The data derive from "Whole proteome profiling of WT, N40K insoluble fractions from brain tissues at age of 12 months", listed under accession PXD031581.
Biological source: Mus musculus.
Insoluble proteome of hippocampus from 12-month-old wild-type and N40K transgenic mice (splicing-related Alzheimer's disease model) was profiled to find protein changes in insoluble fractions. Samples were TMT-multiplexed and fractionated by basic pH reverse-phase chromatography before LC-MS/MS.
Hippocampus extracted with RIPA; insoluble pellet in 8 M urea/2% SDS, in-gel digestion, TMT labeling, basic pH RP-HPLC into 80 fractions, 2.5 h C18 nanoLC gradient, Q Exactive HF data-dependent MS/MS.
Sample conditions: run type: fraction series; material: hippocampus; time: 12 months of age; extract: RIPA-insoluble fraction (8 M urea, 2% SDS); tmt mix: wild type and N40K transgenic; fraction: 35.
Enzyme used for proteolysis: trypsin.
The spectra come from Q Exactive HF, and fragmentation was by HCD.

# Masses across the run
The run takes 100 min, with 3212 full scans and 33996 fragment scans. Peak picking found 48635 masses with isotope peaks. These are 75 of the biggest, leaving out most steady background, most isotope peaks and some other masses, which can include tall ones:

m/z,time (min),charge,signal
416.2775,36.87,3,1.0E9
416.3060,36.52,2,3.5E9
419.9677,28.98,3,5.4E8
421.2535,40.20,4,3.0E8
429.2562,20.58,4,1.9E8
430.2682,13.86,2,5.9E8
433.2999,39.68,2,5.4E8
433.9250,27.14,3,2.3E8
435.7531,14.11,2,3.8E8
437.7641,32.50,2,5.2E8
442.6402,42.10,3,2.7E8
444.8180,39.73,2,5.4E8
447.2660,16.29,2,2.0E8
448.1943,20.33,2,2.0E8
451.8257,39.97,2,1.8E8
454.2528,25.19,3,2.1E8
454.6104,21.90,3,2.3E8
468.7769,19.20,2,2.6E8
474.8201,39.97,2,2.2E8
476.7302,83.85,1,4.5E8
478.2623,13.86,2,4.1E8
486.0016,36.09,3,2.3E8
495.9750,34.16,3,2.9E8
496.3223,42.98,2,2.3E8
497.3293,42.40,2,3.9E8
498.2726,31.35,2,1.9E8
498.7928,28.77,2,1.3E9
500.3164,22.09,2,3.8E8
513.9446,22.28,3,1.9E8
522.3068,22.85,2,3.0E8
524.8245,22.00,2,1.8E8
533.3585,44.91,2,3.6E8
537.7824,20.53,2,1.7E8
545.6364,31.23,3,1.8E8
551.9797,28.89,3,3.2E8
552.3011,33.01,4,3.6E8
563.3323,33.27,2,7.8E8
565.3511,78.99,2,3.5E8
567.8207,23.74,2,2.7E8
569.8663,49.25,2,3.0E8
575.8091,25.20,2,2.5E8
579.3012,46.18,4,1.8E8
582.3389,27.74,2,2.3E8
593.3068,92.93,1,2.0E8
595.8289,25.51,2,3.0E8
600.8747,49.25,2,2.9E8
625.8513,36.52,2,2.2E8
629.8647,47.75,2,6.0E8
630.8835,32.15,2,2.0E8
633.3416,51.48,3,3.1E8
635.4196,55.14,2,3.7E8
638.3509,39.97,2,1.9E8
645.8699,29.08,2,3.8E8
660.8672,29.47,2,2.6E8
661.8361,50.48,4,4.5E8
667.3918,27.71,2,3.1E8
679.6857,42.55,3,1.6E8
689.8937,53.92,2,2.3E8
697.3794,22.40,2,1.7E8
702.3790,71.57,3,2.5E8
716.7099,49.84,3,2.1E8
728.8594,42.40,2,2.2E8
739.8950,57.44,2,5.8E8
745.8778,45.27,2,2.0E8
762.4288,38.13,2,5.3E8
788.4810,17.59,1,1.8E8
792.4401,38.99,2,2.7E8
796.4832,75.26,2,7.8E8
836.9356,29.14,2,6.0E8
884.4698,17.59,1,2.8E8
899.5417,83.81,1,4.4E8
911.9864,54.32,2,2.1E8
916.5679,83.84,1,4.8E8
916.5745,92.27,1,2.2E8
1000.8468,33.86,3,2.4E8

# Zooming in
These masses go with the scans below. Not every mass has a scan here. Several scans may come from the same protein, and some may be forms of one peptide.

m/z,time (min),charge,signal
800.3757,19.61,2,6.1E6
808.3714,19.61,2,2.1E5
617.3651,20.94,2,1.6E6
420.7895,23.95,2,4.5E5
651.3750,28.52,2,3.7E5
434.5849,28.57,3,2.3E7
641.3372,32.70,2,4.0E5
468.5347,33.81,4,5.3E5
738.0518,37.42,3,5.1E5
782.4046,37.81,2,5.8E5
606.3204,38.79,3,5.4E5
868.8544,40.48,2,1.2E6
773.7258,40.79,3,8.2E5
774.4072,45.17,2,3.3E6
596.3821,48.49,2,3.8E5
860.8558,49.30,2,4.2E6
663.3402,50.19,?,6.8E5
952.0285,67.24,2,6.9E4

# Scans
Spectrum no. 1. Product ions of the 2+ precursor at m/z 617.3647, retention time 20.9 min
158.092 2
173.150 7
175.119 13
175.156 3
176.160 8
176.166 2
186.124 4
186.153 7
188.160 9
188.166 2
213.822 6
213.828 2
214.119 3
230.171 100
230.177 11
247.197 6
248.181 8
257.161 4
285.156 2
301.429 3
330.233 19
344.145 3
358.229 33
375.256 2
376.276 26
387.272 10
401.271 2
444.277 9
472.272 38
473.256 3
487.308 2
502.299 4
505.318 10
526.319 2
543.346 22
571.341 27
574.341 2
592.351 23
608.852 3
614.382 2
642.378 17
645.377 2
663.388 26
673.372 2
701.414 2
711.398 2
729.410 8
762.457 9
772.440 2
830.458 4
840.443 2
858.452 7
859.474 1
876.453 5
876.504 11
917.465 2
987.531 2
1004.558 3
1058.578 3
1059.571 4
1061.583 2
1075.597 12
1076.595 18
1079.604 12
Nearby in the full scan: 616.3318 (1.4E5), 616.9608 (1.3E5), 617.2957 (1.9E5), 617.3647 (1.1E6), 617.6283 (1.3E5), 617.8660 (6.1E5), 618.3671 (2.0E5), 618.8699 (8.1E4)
Peaks accounted for: y1 376.28 | y2 505.32 | y3 592.35 | y4 663.39 | y5 762.46 | y6 876.50 | b1 358.23 | b2 472.27 | b3 571.34 | b4 642.38 | b5 729.41 | b6 858.45 | y2-H2O 487.31 | y3-H2O 574.34 | y4-H2O 645.38 | y6-NH3 859.47 | b5-H2O 711.40 | b6-H2O 840.44 | a1 330.23 | a2 444.28 | a3 543.35 | a4 614.38 | a5 701.41 | a6 830.46 | precursor-NH3 2+ 608.85 | internal-NV-CO 186.12 | internal-NV 214.12 | internal-NVA 285.16 | tag ion 230.17
Candidates, best first: {"(tmt)-QNVASEK(tmt)": 0.99}
From: Brefeldin A-inhibited guanine nucleotide-exchange protein 1 (Arfgef1, G3X9K3)

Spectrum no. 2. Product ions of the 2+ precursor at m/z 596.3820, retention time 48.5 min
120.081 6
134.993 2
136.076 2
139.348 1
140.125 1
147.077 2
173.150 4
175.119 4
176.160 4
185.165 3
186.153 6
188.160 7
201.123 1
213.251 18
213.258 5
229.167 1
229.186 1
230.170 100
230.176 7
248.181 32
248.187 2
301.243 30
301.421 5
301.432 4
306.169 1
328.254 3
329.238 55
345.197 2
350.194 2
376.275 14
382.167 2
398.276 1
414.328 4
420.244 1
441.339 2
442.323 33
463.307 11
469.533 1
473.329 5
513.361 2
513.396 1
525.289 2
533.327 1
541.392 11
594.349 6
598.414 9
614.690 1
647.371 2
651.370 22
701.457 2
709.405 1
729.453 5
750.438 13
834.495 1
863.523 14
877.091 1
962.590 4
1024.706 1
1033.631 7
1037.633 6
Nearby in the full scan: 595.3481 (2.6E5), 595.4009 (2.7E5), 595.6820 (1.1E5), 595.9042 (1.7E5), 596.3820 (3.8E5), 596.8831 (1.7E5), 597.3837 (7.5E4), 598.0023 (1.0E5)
Peaks accounted for: y1 376.28 | y2 463.31 | y3 594.35 | y4 651.37 | y5 750.44 | y6 863.52 | b1 329.24 | b2 442.32 | b3 541.39 | b4 598.41 | b5 729.45 | a1 301.24 | a2 414.33 | a3 513.40 | a5 701.46 | tag ion 230.17
Candidates, best first: {"(tmt)-VIVGMSK(tmt)": 0.99}
From: Protein phosphatase 1 regulatory subunit 3F (Ppp1r3f, Q9JIG4)

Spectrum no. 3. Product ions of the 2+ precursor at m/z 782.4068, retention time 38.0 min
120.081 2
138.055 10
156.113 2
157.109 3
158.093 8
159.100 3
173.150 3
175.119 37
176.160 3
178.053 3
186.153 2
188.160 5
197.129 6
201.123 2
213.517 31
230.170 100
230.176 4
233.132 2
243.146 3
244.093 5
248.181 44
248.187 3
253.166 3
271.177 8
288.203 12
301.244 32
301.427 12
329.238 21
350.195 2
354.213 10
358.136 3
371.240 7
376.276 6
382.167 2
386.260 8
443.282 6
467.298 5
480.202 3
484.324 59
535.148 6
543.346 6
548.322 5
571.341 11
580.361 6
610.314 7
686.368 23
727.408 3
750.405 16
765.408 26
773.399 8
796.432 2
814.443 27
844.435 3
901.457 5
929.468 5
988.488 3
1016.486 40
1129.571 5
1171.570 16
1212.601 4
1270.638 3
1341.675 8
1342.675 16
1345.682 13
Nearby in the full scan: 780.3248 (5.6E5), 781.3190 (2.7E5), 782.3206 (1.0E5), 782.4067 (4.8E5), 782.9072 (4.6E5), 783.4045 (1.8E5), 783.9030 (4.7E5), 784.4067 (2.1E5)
Peaks accounted for: y1 175.12 | y2 288.20 | y4 548.32 | b1 329.24 | b2 386.26 | b3 443.28 | b4 571.34 | b5 686.37 | b6 773.40 | b7 844.44 | b8 901.46 | b9 1016.49 | b10 1129.57 | y1-H2O 157.11 | y1-NH3 158.09 | y2-NH3 271.18 | y3-CH4SO 371.24 | y4-CH4SO 484.32 | y7-CH4SO 727.41 | y8-CH4SO 814.44 | y9-CH4SO 929.47 | y12-CH4SO 1171.57 | b11-CH4SO 1212.60 | a1 301.24 | a4 543.35 | a9 988.49 | precursor-CH4SO 2+ 750.41 | internal-AGD 244.09 | internal-GGQD 358.14 | tag ion 230.17
Candidates, best first: {"(tmt)-VGGQDSAGDLM(ox)IR": 0.99}
From: Contactin-4 (Cntn4, Q69Z26)

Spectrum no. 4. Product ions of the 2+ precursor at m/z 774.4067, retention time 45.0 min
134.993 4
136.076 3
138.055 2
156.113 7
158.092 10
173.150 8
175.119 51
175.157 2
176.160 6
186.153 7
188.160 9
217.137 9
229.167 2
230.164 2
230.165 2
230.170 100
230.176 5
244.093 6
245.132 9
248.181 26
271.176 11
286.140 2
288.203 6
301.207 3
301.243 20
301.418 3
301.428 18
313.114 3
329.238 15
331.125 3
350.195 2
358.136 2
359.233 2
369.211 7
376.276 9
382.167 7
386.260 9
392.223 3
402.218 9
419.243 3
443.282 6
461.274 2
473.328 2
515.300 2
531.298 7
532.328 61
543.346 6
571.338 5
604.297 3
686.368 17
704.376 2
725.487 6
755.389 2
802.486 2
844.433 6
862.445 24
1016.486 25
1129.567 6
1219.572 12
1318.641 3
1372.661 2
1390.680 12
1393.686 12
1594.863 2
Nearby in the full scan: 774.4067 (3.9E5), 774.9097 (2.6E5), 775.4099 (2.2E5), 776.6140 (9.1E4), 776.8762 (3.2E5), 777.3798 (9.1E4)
Relative to scan 3, the neutral mass is about 16.00 Da lighter. Recurring here: scan 3's b3, b4, b5, b7, b9, b10, y1 and y2. Shifted by that mass: scan 3's y4 to 532.33.
Peaks accounted for: y1 175.12 | y2 288.20 | y3 419.24 | y4 532.33 | y6 704.38 | y8 862.45 | y12 1219.57 | b1 329.24 | b2 386.26 | b3 443.28 | b4 571.34 | b5 686.37 | b7 844.43 | b9 1016.49 | b10 1129.57 | y1-NH3 158.09 | y2-NH3 271.18 | y3-NH3 402.22 | y4-NH3 515.30 | b6-H2O 755.39 | a1 301.24 | a4 543.35 | internal-LM-CO 217.14 | internal-QD 244.09 | internal-LM 245.13 | internal-GDL 286.14 | internal-QDS-H2O 313.11 | internal-QDS 331.13 | internal-GGQD 358.14 | tag ion 230.17
Candidates, best first: {"(tmt)-VGGQDSAGDLMIR": 0.99}
From: Contactin-4 (Cntn4, Q69Z26)

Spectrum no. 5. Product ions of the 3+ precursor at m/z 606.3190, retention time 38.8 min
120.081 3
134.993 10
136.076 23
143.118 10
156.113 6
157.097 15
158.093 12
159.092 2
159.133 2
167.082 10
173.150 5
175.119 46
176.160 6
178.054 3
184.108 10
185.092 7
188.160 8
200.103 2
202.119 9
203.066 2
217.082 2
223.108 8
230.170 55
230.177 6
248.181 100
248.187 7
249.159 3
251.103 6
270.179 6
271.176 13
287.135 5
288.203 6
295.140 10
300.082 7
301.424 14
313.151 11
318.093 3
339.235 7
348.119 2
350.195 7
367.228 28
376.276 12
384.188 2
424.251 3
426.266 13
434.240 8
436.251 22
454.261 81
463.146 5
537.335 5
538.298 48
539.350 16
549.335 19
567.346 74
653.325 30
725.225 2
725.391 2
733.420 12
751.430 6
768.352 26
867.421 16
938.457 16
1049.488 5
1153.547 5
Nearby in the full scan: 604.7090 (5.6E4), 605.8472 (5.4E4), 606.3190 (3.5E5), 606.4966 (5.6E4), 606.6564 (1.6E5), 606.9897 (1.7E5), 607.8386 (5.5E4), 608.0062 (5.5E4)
Peaks accounted for: y1 175.12 | y2 288.20 | y4 538.30 | y5 653.33 | y6 768.35 | y7 867.42 | y8 938.46 | y10 1153.55 | b1 367.23 | b2 454.26 | b3 567.35 | b5 751.43 | y1-NH3 158.09 | y2-NH3 271.18 | y3-NH3 434.24 | y9-NH3 1049.49 | b2-H2O 436.25 | b3-H2O 549.34 | b5-H2O 733.42 | a1 339.24 | a2 426.27 | a3 539.35 | internal-PS-CO 157.10 | internal-PS-H2O 167.08 | internal-PS 185.09 | internal-QA 200.10 | internal-DS 203.07 | internal-SY-CO 223.11 | internal-SY 251.10 | internal-SQA 287.14 | internal-PSQ-H2O 295.14 | internal-N(deam)DS-H2O 300.08 | internal-PSQ 313.15 | internal-N(deam)DS 318.09 | internal-PSQA 384.19 | immonium Y 136.08 | tag ion 230.17
Candidates, best first: {"(tmt)-HSLPSQAVN(deam)DSYLR": 0.99}
From: Glutamate receptor ionotropic, NMDA 2A (Grin2a, P35436)

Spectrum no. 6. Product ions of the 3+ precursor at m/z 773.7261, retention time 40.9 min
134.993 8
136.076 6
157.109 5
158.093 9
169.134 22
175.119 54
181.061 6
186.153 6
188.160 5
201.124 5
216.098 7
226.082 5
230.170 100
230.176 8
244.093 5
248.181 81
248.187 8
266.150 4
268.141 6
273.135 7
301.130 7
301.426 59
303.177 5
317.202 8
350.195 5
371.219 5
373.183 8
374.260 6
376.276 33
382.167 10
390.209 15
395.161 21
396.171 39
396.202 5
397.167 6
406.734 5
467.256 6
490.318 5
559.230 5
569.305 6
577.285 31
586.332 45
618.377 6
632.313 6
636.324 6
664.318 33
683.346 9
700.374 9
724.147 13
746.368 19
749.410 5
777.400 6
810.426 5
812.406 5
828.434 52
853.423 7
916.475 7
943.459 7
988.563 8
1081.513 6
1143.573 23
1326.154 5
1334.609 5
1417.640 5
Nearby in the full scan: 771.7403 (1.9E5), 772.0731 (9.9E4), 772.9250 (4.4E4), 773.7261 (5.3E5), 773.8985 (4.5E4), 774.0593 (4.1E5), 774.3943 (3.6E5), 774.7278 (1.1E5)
Peaks accounted for: y1 175.12 | y2 303.18 | y3 390.21 | y5 586.33 | y6 700.37 | y7 828.43 | y8 943.46 | y10 1143.57 | b1 317.20 | b3 577.29 | b4 664.32 | b5 777.40 | b6 2+ 467.26 | b9 2+ 632.31 | b11 2+ 746.37 | y1-H2O 157.11 | y1-NH3 158.09 | y3-NH3 373.18 | y5-NH3 569.31 | y6-NH3 683.35 | y7-H2O 810.43 | b6-NH3 916.48 | a4 636.32 | a5 749.41 | tag ion 230.17
Candidates, best first: {"(tmt)-SMESLRQDSLN(deam)QNPVSQR": 0.99}
From: Glutamate receptor ionotropic, NMDA 2A (Grin2a, P35436)

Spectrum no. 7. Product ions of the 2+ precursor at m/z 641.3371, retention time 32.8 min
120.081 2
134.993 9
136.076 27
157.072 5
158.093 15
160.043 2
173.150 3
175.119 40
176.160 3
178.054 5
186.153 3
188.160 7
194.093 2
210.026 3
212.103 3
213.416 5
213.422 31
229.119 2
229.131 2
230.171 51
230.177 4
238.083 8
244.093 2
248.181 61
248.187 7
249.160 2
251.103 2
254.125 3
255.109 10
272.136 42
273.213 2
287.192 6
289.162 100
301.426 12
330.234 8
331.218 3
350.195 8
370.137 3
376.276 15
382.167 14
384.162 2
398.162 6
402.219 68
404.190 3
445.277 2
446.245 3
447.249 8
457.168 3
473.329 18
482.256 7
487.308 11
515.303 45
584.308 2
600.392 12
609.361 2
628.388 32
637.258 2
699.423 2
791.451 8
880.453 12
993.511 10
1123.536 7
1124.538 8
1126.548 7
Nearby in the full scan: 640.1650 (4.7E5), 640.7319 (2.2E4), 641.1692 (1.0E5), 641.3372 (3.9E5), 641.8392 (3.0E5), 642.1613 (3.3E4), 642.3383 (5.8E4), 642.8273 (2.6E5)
Peaks accounted for: y1 175.12 | y2 289.16 | y3 404.19 | y7 880.45 | b1 287.19 | b2 402.22 | b3 515.30 | b4 628.39 | b5 791.45 | b7 993.51 | y1-NH3 158.09 | y2-NH3 272.14 | y5-NH3 637.26 | a3 487.31 | a4 600.39 | internal-N(deam)L 229.12 | internal-YS 251.10 | immonium Y 136.08 | tag ion 230.17
Candidates, best first: {"(tmt)-GN(deam)LIYSDNR": 0.99}
From: Glutamate receptor ionotropic, NMDA 2A (Grin2a, P35436)

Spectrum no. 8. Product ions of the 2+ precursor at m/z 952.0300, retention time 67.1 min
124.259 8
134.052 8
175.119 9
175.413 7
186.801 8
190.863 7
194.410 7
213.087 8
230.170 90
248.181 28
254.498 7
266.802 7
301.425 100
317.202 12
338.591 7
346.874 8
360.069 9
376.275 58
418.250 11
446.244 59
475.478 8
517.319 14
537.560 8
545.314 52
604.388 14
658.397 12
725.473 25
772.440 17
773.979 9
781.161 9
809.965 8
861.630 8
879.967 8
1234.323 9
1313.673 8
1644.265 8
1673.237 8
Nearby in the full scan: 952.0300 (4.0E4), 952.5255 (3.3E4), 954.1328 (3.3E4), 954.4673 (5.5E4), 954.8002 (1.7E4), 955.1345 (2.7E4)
Peaks accounted for: y1 376.28 | y3 604.39 | b1 317.20 | b2 446.24 | b3 545.31 | b4 658.40 | b5 772.44 | a2 418.25 | a3 517.32 | tag ion 230.17
Candidates, best first: {"(tmt)-SEVLNIDSPDLDK(tmt)": 0.99}
From: tRNA wybutosine-synthesizing protein 5 (Tyw5, A2RSX7)

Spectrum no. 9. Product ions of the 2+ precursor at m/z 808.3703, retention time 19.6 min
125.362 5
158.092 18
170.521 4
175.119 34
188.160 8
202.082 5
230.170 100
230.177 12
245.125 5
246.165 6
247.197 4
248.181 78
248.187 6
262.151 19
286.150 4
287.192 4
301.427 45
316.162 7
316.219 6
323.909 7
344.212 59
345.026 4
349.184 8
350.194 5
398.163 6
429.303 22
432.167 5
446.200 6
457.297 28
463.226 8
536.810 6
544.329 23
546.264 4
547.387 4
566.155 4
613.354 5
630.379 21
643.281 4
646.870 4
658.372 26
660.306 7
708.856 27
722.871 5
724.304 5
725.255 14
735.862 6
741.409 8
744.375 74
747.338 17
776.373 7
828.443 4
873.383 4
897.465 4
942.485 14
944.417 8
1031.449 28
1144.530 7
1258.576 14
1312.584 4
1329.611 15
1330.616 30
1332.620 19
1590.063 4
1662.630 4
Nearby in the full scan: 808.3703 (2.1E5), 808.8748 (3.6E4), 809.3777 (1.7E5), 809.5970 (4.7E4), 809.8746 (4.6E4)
Peaks accounted for: y1 175.12 | y2 262.15 | y3 349.18 | y4 463.23 | y6 724.30 | b1 344.21 | b2 457.30 | b3 544.33 | b4 658.37 | y1-NH3 158.09 | y2-NH3 245.13 | y4-NH3 446.20 | y5-CH4SO 546.26 | y6-CH4SO 660.31 | y7-CH4SO 747.34 | b5-CH4SO 741.41 | b6-CH4SO 828.44 | b7-CH4SO 942.49 | a1 316.22 | a2 429.30 | a4 630.38 | precursor-CH4SO 2+ 776.37 | tag ion 230.17
Candidates, best first: {"(tmt)-NISNM(ox)SNM(ox)NSSR": 0.99}
From: Glutamate receptor ionotropic, NMDA 2A (Grin2a, P35436)

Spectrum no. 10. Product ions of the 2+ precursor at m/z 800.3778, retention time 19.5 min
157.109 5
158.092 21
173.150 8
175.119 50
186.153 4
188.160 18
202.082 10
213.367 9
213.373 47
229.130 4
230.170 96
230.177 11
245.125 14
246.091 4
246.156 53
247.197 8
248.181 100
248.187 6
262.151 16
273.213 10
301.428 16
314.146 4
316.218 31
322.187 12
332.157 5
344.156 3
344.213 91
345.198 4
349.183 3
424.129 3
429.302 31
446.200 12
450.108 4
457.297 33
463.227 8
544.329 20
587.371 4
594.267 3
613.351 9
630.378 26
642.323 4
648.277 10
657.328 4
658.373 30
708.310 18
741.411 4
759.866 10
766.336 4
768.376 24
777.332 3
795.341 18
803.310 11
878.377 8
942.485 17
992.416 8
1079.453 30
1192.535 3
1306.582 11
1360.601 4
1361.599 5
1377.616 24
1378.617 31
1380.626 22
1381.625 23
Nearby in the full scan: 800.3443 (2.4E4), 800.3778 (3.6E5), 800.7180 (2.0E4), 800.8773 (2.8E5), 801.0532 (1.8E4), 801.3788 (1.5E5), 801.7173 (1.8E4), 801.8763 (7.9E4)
Compared with scan 9, the neutral mass is about 15.99 Da lighter. The peaks in common include scan 9's b1, b2, b3, b4, y1, y2, y3 and y4. Moved by the same mass: that scan's y6 to 708.31.
Peaks accounted for: y1 175.12 | y2 262.15 | y3 349.18 | y4 463.23 | y5 594.27 | y6 708.31 | y7 795.34 | b1 344.21 | b2 457.30 | b3 544.33 | b4 658.37 | y1-H2O 157.11 | y1-NH3 158.09 | y2-NH3 245.13 | y3-NH3 332.16 | y4-NH3 446.20 | y7-H2O 777.33 | y8-CH4SO 878.38 | y9-CH4SO 992.42 | y10-CH4SO 1079.45 | y11-CH4SO 1192.54 | b5-CH4SO 741.41 | b7-CH4SO 942.49 | a1 316.22 | a2 429.30 | a4 630.38 | precursor-CH4SO 2+ 768.38 | tag ion 230.17
Candidates, best first: {"(tmt)-NISNM(ox)SNMNSSR": 0.99}
From: Glutamate receptor ionotropic, NMDA 2A (Grin2a, P35436)

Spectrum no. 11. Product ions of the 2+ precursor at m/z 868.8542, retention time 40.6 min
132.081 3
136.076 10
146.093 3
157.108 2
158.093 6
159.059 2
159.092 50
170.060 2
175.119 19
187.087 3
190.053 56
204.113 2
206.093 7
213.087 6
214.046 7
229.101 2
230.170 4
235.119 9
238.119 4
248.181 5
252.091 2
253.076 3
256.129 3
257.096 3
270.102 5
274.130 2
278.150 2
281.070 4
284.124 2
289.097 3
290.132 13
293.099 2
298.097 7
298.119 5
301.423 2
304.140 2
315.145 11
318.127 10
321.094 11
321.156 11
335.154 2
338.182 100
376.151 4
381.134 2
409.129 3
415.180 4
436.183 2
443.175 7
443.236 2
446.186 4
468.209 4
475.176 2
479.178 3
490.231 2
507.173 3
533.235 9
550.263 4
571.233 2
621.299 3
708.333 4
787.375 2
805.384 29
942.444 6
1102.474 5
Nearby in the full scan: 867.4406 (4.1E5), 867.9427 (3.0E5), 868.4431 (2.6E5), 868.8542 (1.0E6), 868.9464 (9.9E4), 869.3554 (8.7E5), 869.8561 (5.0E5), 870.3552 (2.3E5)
Peaks accounted for: y1 175.12 | y2 338.18 | y4 550.26 | y5 621.30 | y6 708.33 | y7 805.38 | y8 942.44 | y9 1102.47 | b1 190.05 | b2 321.09 | b3 507.17 | y1-H2O 157.11 | y1-NH3 158.09 | y2-NH3 321.16 | y3-NH3 436.18 | y4-NH3 533.24 | y7-H2O 787.38 | b2-CH4SO 257.10 | b3-CH4SO 443.18 | b4-CH4SO 571.23 | a2 293.10 | a3 479.18 | internal-PD 213.09 | internal-HP 235.12 | internal-PSA-H2O 238.12 | internal-PSA 256.13 | internal-C(cam)H-CO 270.10 | internal-APD 284.12 | internal-QC(cam) 289.10 | internal-MW-CO 290.13 | internal-C(cam)H 298.10 | internal-WQ 315.15 | internal-MW 318.13 | internal-PDY 376.15 | internal-MWQ 446.19 | internal-PSAPD 468.21 | internal-WQC(cam) 475.18 | immonium Y 136.08 | immonium W 159.09
Candidates, best first: {"(ac)-M(ox)MWQC(cam)HPSAPDYR": 0.95}
From: Isoform 2 of Ankyrin repeat and sterile alpha motif domain-containing protein 1B (Anks1b, Q8BIZ1-2) (or a close relative)

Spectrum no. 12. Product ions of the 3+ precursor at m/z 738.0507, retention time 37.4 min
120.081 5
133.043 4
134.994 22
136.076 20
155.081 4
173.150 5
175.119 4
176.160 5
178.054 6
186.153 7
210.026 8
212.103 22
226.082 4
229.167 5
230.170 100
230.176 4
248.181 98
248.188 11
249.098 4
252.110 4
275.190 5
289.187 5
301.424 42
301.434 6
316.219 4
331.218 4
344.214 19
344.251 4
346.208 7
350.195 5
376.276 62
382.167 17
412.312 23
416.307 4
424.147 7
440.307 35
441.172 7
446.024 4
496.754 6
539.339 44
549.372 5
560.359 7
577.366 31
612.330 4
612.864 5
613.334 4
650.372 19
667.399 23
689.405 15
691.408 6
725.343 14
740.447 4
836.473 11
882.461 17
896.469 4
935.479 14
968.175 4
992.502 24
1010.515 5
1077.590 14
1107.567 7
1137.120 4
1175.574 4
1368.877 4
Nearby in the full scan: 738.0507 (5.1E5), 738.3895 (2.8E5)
Peaks accounted for: y1 376.28 | y2 539.34 | y3 667.40 | y5 896.47 | y6 1010.52 | y7 1107.57 | b2 440.31 | b3 577.37 | b3 2+ 289.19 | b4 691.41 | b4 2+ 346.21 | b6 935.48 | b7 992.50 | b7 2+ 496.75 | y3-NH3 650.37 | a2 412.31 | a3 549.37 | internal-PNND 441.17 | immonium Y 136.08 | tag ion 230.17
Candidates, best first: {"(tmt)-PLHNEDGLPNNDQYK(tmt)": 0.99}
From: Glutamate receptor ionotropic, NMDA 2A (Grin2a, P35436)

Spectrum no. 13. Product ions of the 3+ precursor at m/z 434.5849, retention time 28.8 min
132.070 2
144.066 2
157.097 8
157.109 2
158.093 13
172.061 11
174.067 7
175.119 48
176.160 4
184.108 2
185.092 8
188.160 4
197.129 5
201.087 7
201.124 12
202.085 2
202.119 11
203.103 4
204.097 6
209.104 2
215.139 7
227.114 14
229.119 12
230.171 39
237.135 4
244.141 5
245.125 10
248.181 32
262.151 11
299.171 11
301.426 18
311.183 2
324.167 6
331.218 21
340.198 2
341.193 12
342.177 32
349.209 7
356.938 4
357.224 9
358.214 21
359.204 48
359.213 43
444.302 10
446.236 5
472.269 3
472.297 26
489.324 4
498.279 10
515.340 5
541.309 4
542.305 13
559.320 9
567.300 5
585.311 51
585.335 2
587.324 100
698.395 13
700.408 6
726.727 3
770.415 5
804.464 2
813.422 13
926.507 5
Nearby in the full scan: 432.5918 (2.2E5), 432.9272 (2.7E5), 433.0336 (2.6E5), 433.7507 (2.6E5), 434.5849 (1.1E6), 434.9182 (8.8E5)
Peaks accounted for: y1 175.12 | y2 262.15 | y3 359.20 | y6 2+ 358.21 | b1 359.21 | b2 472.30 | b3 587.32 | b4 700.41 | y1-H2O 157.11 | y1-NH3 158.09 | y2-H2O 244.14 | y2-NH3 245.13 | y3-H2O 341.19 | y3-NH3 342.18 | y4-NH3 498.28 | y5-NH3 585.31 | y6-NH3 698.40 | y6-H2O 2+ 349.21 | y7-NH3 813.42 | b6-NH3 926.51 | a1 331.22 | a2 444.30 | internal-PS-CO 157.10 | internal-PS 185.09 | internal-LS 201.12 | internal-ID 229.12 | internal-LSR 357.22 | tag ion 230.17
Candidates, best first: {"(tmt)-EIDLSRPSR": 0.99}
From: Glutamate receptor ionotropic, NMDA 2A (Grin2a, P35436)

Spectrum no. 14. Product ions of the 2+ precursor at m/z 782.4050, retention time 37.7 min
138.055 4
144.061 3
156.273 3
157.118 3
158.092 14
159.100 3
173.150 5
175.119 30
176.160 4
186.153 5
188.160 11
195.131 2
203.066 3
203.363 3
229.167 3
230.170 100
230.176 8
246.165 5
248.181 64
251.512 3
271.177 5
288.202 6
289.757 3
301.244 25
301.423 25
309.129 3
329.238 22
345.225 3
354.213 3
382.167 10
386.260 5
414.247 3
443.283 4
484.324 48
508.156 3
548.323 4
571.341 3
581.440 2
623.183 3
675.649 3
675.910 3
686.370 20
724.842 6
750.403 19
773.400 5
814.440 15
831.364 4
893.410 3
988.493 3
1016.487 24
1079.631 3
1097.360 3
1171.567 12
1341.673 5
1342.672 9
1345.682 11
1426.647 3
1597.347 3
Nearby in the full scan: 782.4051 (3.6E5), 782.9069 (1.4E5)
The same precursor as scan 3 and at about the same time. Shared peaks include that scan's b3, b4, b5, b6, b9, y1, y2 and y4.
Peaks accounted for: y1 175.12 | y2 288.20 | y4 548.32 | b1 329.24 | b2 386.26 | b3 443.28 | b4 571.34 | b5 686.37 | b6 773.40 | b9 1016.49 | y1-NH3 158.09 | y2-NH3 271.18 | y4-CH4SO 484.32 | y8-CH4SO 814.44 | y12-CH4SO 1171.57 | a1 301.24 | a9 988.49 | precursor-CH4SO 2+ 750.40 | tag ion 230.17
Candidates, best first: {"(tmt)-VGGQDSAGDLM(ox)IR": 0.99}
From: Contactin-4 (Cntn4, Q69Z26)

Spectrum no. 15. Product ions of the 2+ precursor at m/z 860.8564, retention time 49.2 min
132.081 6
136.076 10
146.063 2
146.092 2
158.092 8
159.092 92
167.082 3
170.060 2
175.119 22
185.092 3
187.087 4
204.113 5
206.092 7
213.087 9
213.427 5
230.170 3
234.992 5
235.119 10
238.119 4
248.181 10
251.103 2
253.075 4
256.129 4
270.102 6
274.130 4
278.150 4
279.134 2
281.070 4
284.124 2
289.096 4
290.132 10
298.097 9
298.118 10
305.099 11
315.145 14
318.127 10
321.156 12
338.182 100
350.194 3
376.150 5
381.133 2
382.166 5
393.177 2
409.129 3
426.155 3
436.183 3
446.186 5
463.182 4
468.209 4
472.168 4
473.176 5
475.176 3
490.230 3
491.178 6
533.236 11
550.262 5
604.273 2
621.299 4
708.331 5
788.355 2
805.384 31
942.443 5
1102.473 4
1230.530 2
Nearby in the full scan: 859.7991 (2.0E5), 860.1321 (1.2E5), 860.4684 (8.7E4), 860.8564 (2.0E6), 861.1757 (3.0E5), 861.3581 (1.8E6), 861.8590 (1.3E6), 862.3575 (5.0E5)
Relative to scan 11, this peptide measures about 16.00 Da lighter. Recurring here: scan 11's y1, y2, y4, y5, y6, y7, y8 and y9. Moved by the same mass: scan 11's b2 to 305.10, b3 to 491.18.
Peaks accounted for: y1 175.12 | y2 338.18 | y4 550.26 | y5 621.30 | y6 708.33 | y7 805.38 | y8 942.44 | y9 1102.47 | y10 1230.53 | b2 305.10 | b3 491.18 | y1-NH3 158.09 | y2-NH3 321.16 | y3-NH3 436.18 | y4-NH3 533.24 | y5-NH3 604.27 | y7-NH3 788.36 | a1 146.06 | a3 463.18 | internal-PS-H2O 167.08 | internal-PS 185.09 | internal-PD 213.09 | internal-HP 235.12 | internal-PSA-H2O 238.12 | internal-PSA 256.13 | internal-C(cam)H-CO 270.10 | internal-APD 284.12 | internal-QC(cam) 289.10 | internal-MW-CO 290.13 | internal-C(cam)H 298.10 | internal-WQ 315.15 | internal-MW 318.13 | internal-PDY 376.15 | internal-QC(cam)H 426.16 | internal-MWQ 446.19 | internal-PSAPD 468.21 | internal-WQC(cam) 475.18 | immonium Y 136.08 | immonium W 159.09
Candidates, best first: {"(ac)-MMWQC(cam)HPSAPDYR": 0.99}
From: Isoform 2 of Ankyrin repeat and sterile alpha motif domain-containing protein 1B (Anks1b, Q8BIZ1-2) (or a close relative)

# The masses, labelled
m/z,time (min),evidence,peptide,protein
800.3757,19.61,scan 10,(tmt)-NISNM(ox)SNMNSSR,Grin2a
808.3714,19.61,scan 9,(tmt)-NISNM(ox)SNM(ox)NSSR,Grin2a
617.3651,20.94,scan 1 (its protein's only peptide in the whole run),(tmt)-QNVASEK(tmt),Arfgef1 (rests on one peptide)
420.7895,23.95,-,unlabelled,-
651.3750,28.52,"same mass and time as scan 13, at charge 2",(tmt)-EIDLSRPSR,Grin2a
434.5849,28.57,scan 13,(tmt)-EIDLSRPSR,Grin2a
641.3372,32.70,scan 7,(tmt)-GN(deam)LIYSDNR,Grin2a
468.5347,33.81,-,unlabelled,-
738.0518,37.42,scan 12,(tmt)-PLHNEDGLPNNDQYK(tmt),Grin2a
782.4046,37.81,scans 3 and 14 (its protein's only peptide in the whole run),(tmt)-VGGQDSAGDLM(ox)IR,Cntn4 (rests on one peptide)
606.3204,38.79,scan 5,(tmt)-HSLPSQAVN(deam)DSYLR,Grin2a
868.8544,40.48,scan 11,(ac)-M(ox)MWQC(cam)HPSAPDYR,Anks1b (or a close relative)
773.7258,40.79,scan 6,(tmt)-SMESLRQDSLN(deam)QNPVSQR,Grin2a
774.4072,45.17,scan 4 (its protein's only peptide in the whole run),(tmt)-VGGQDSAGDLMIR,Cntn4 (rests on one peptide)
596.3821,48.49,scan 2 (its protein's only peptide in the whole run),(tmt)-VIVGMSK(tmt),Ppp1r3f (rests on one peptide)
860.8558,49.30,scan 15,(ac)-MMWQC(cam)HPSAPDYR,Anks1b (or a close relative)
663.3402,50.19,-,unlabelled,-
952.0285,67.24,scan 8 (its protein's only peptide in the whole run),(tmt)-SEVLNIDSPDLDK(tmt),Tyw5 (rests on one peptide)

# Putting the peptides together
- Scans 5, 6, 7, 9, 10, 12 and 13: 6 peptides of Glutamate receptor ionotropic, NMDA 2A (Grin2a, P35436). These scans cover residues 903-914, 939-947, 1017-1034, 1171-1185, 1301-1309 and 1389-1402 of its 1464 residues.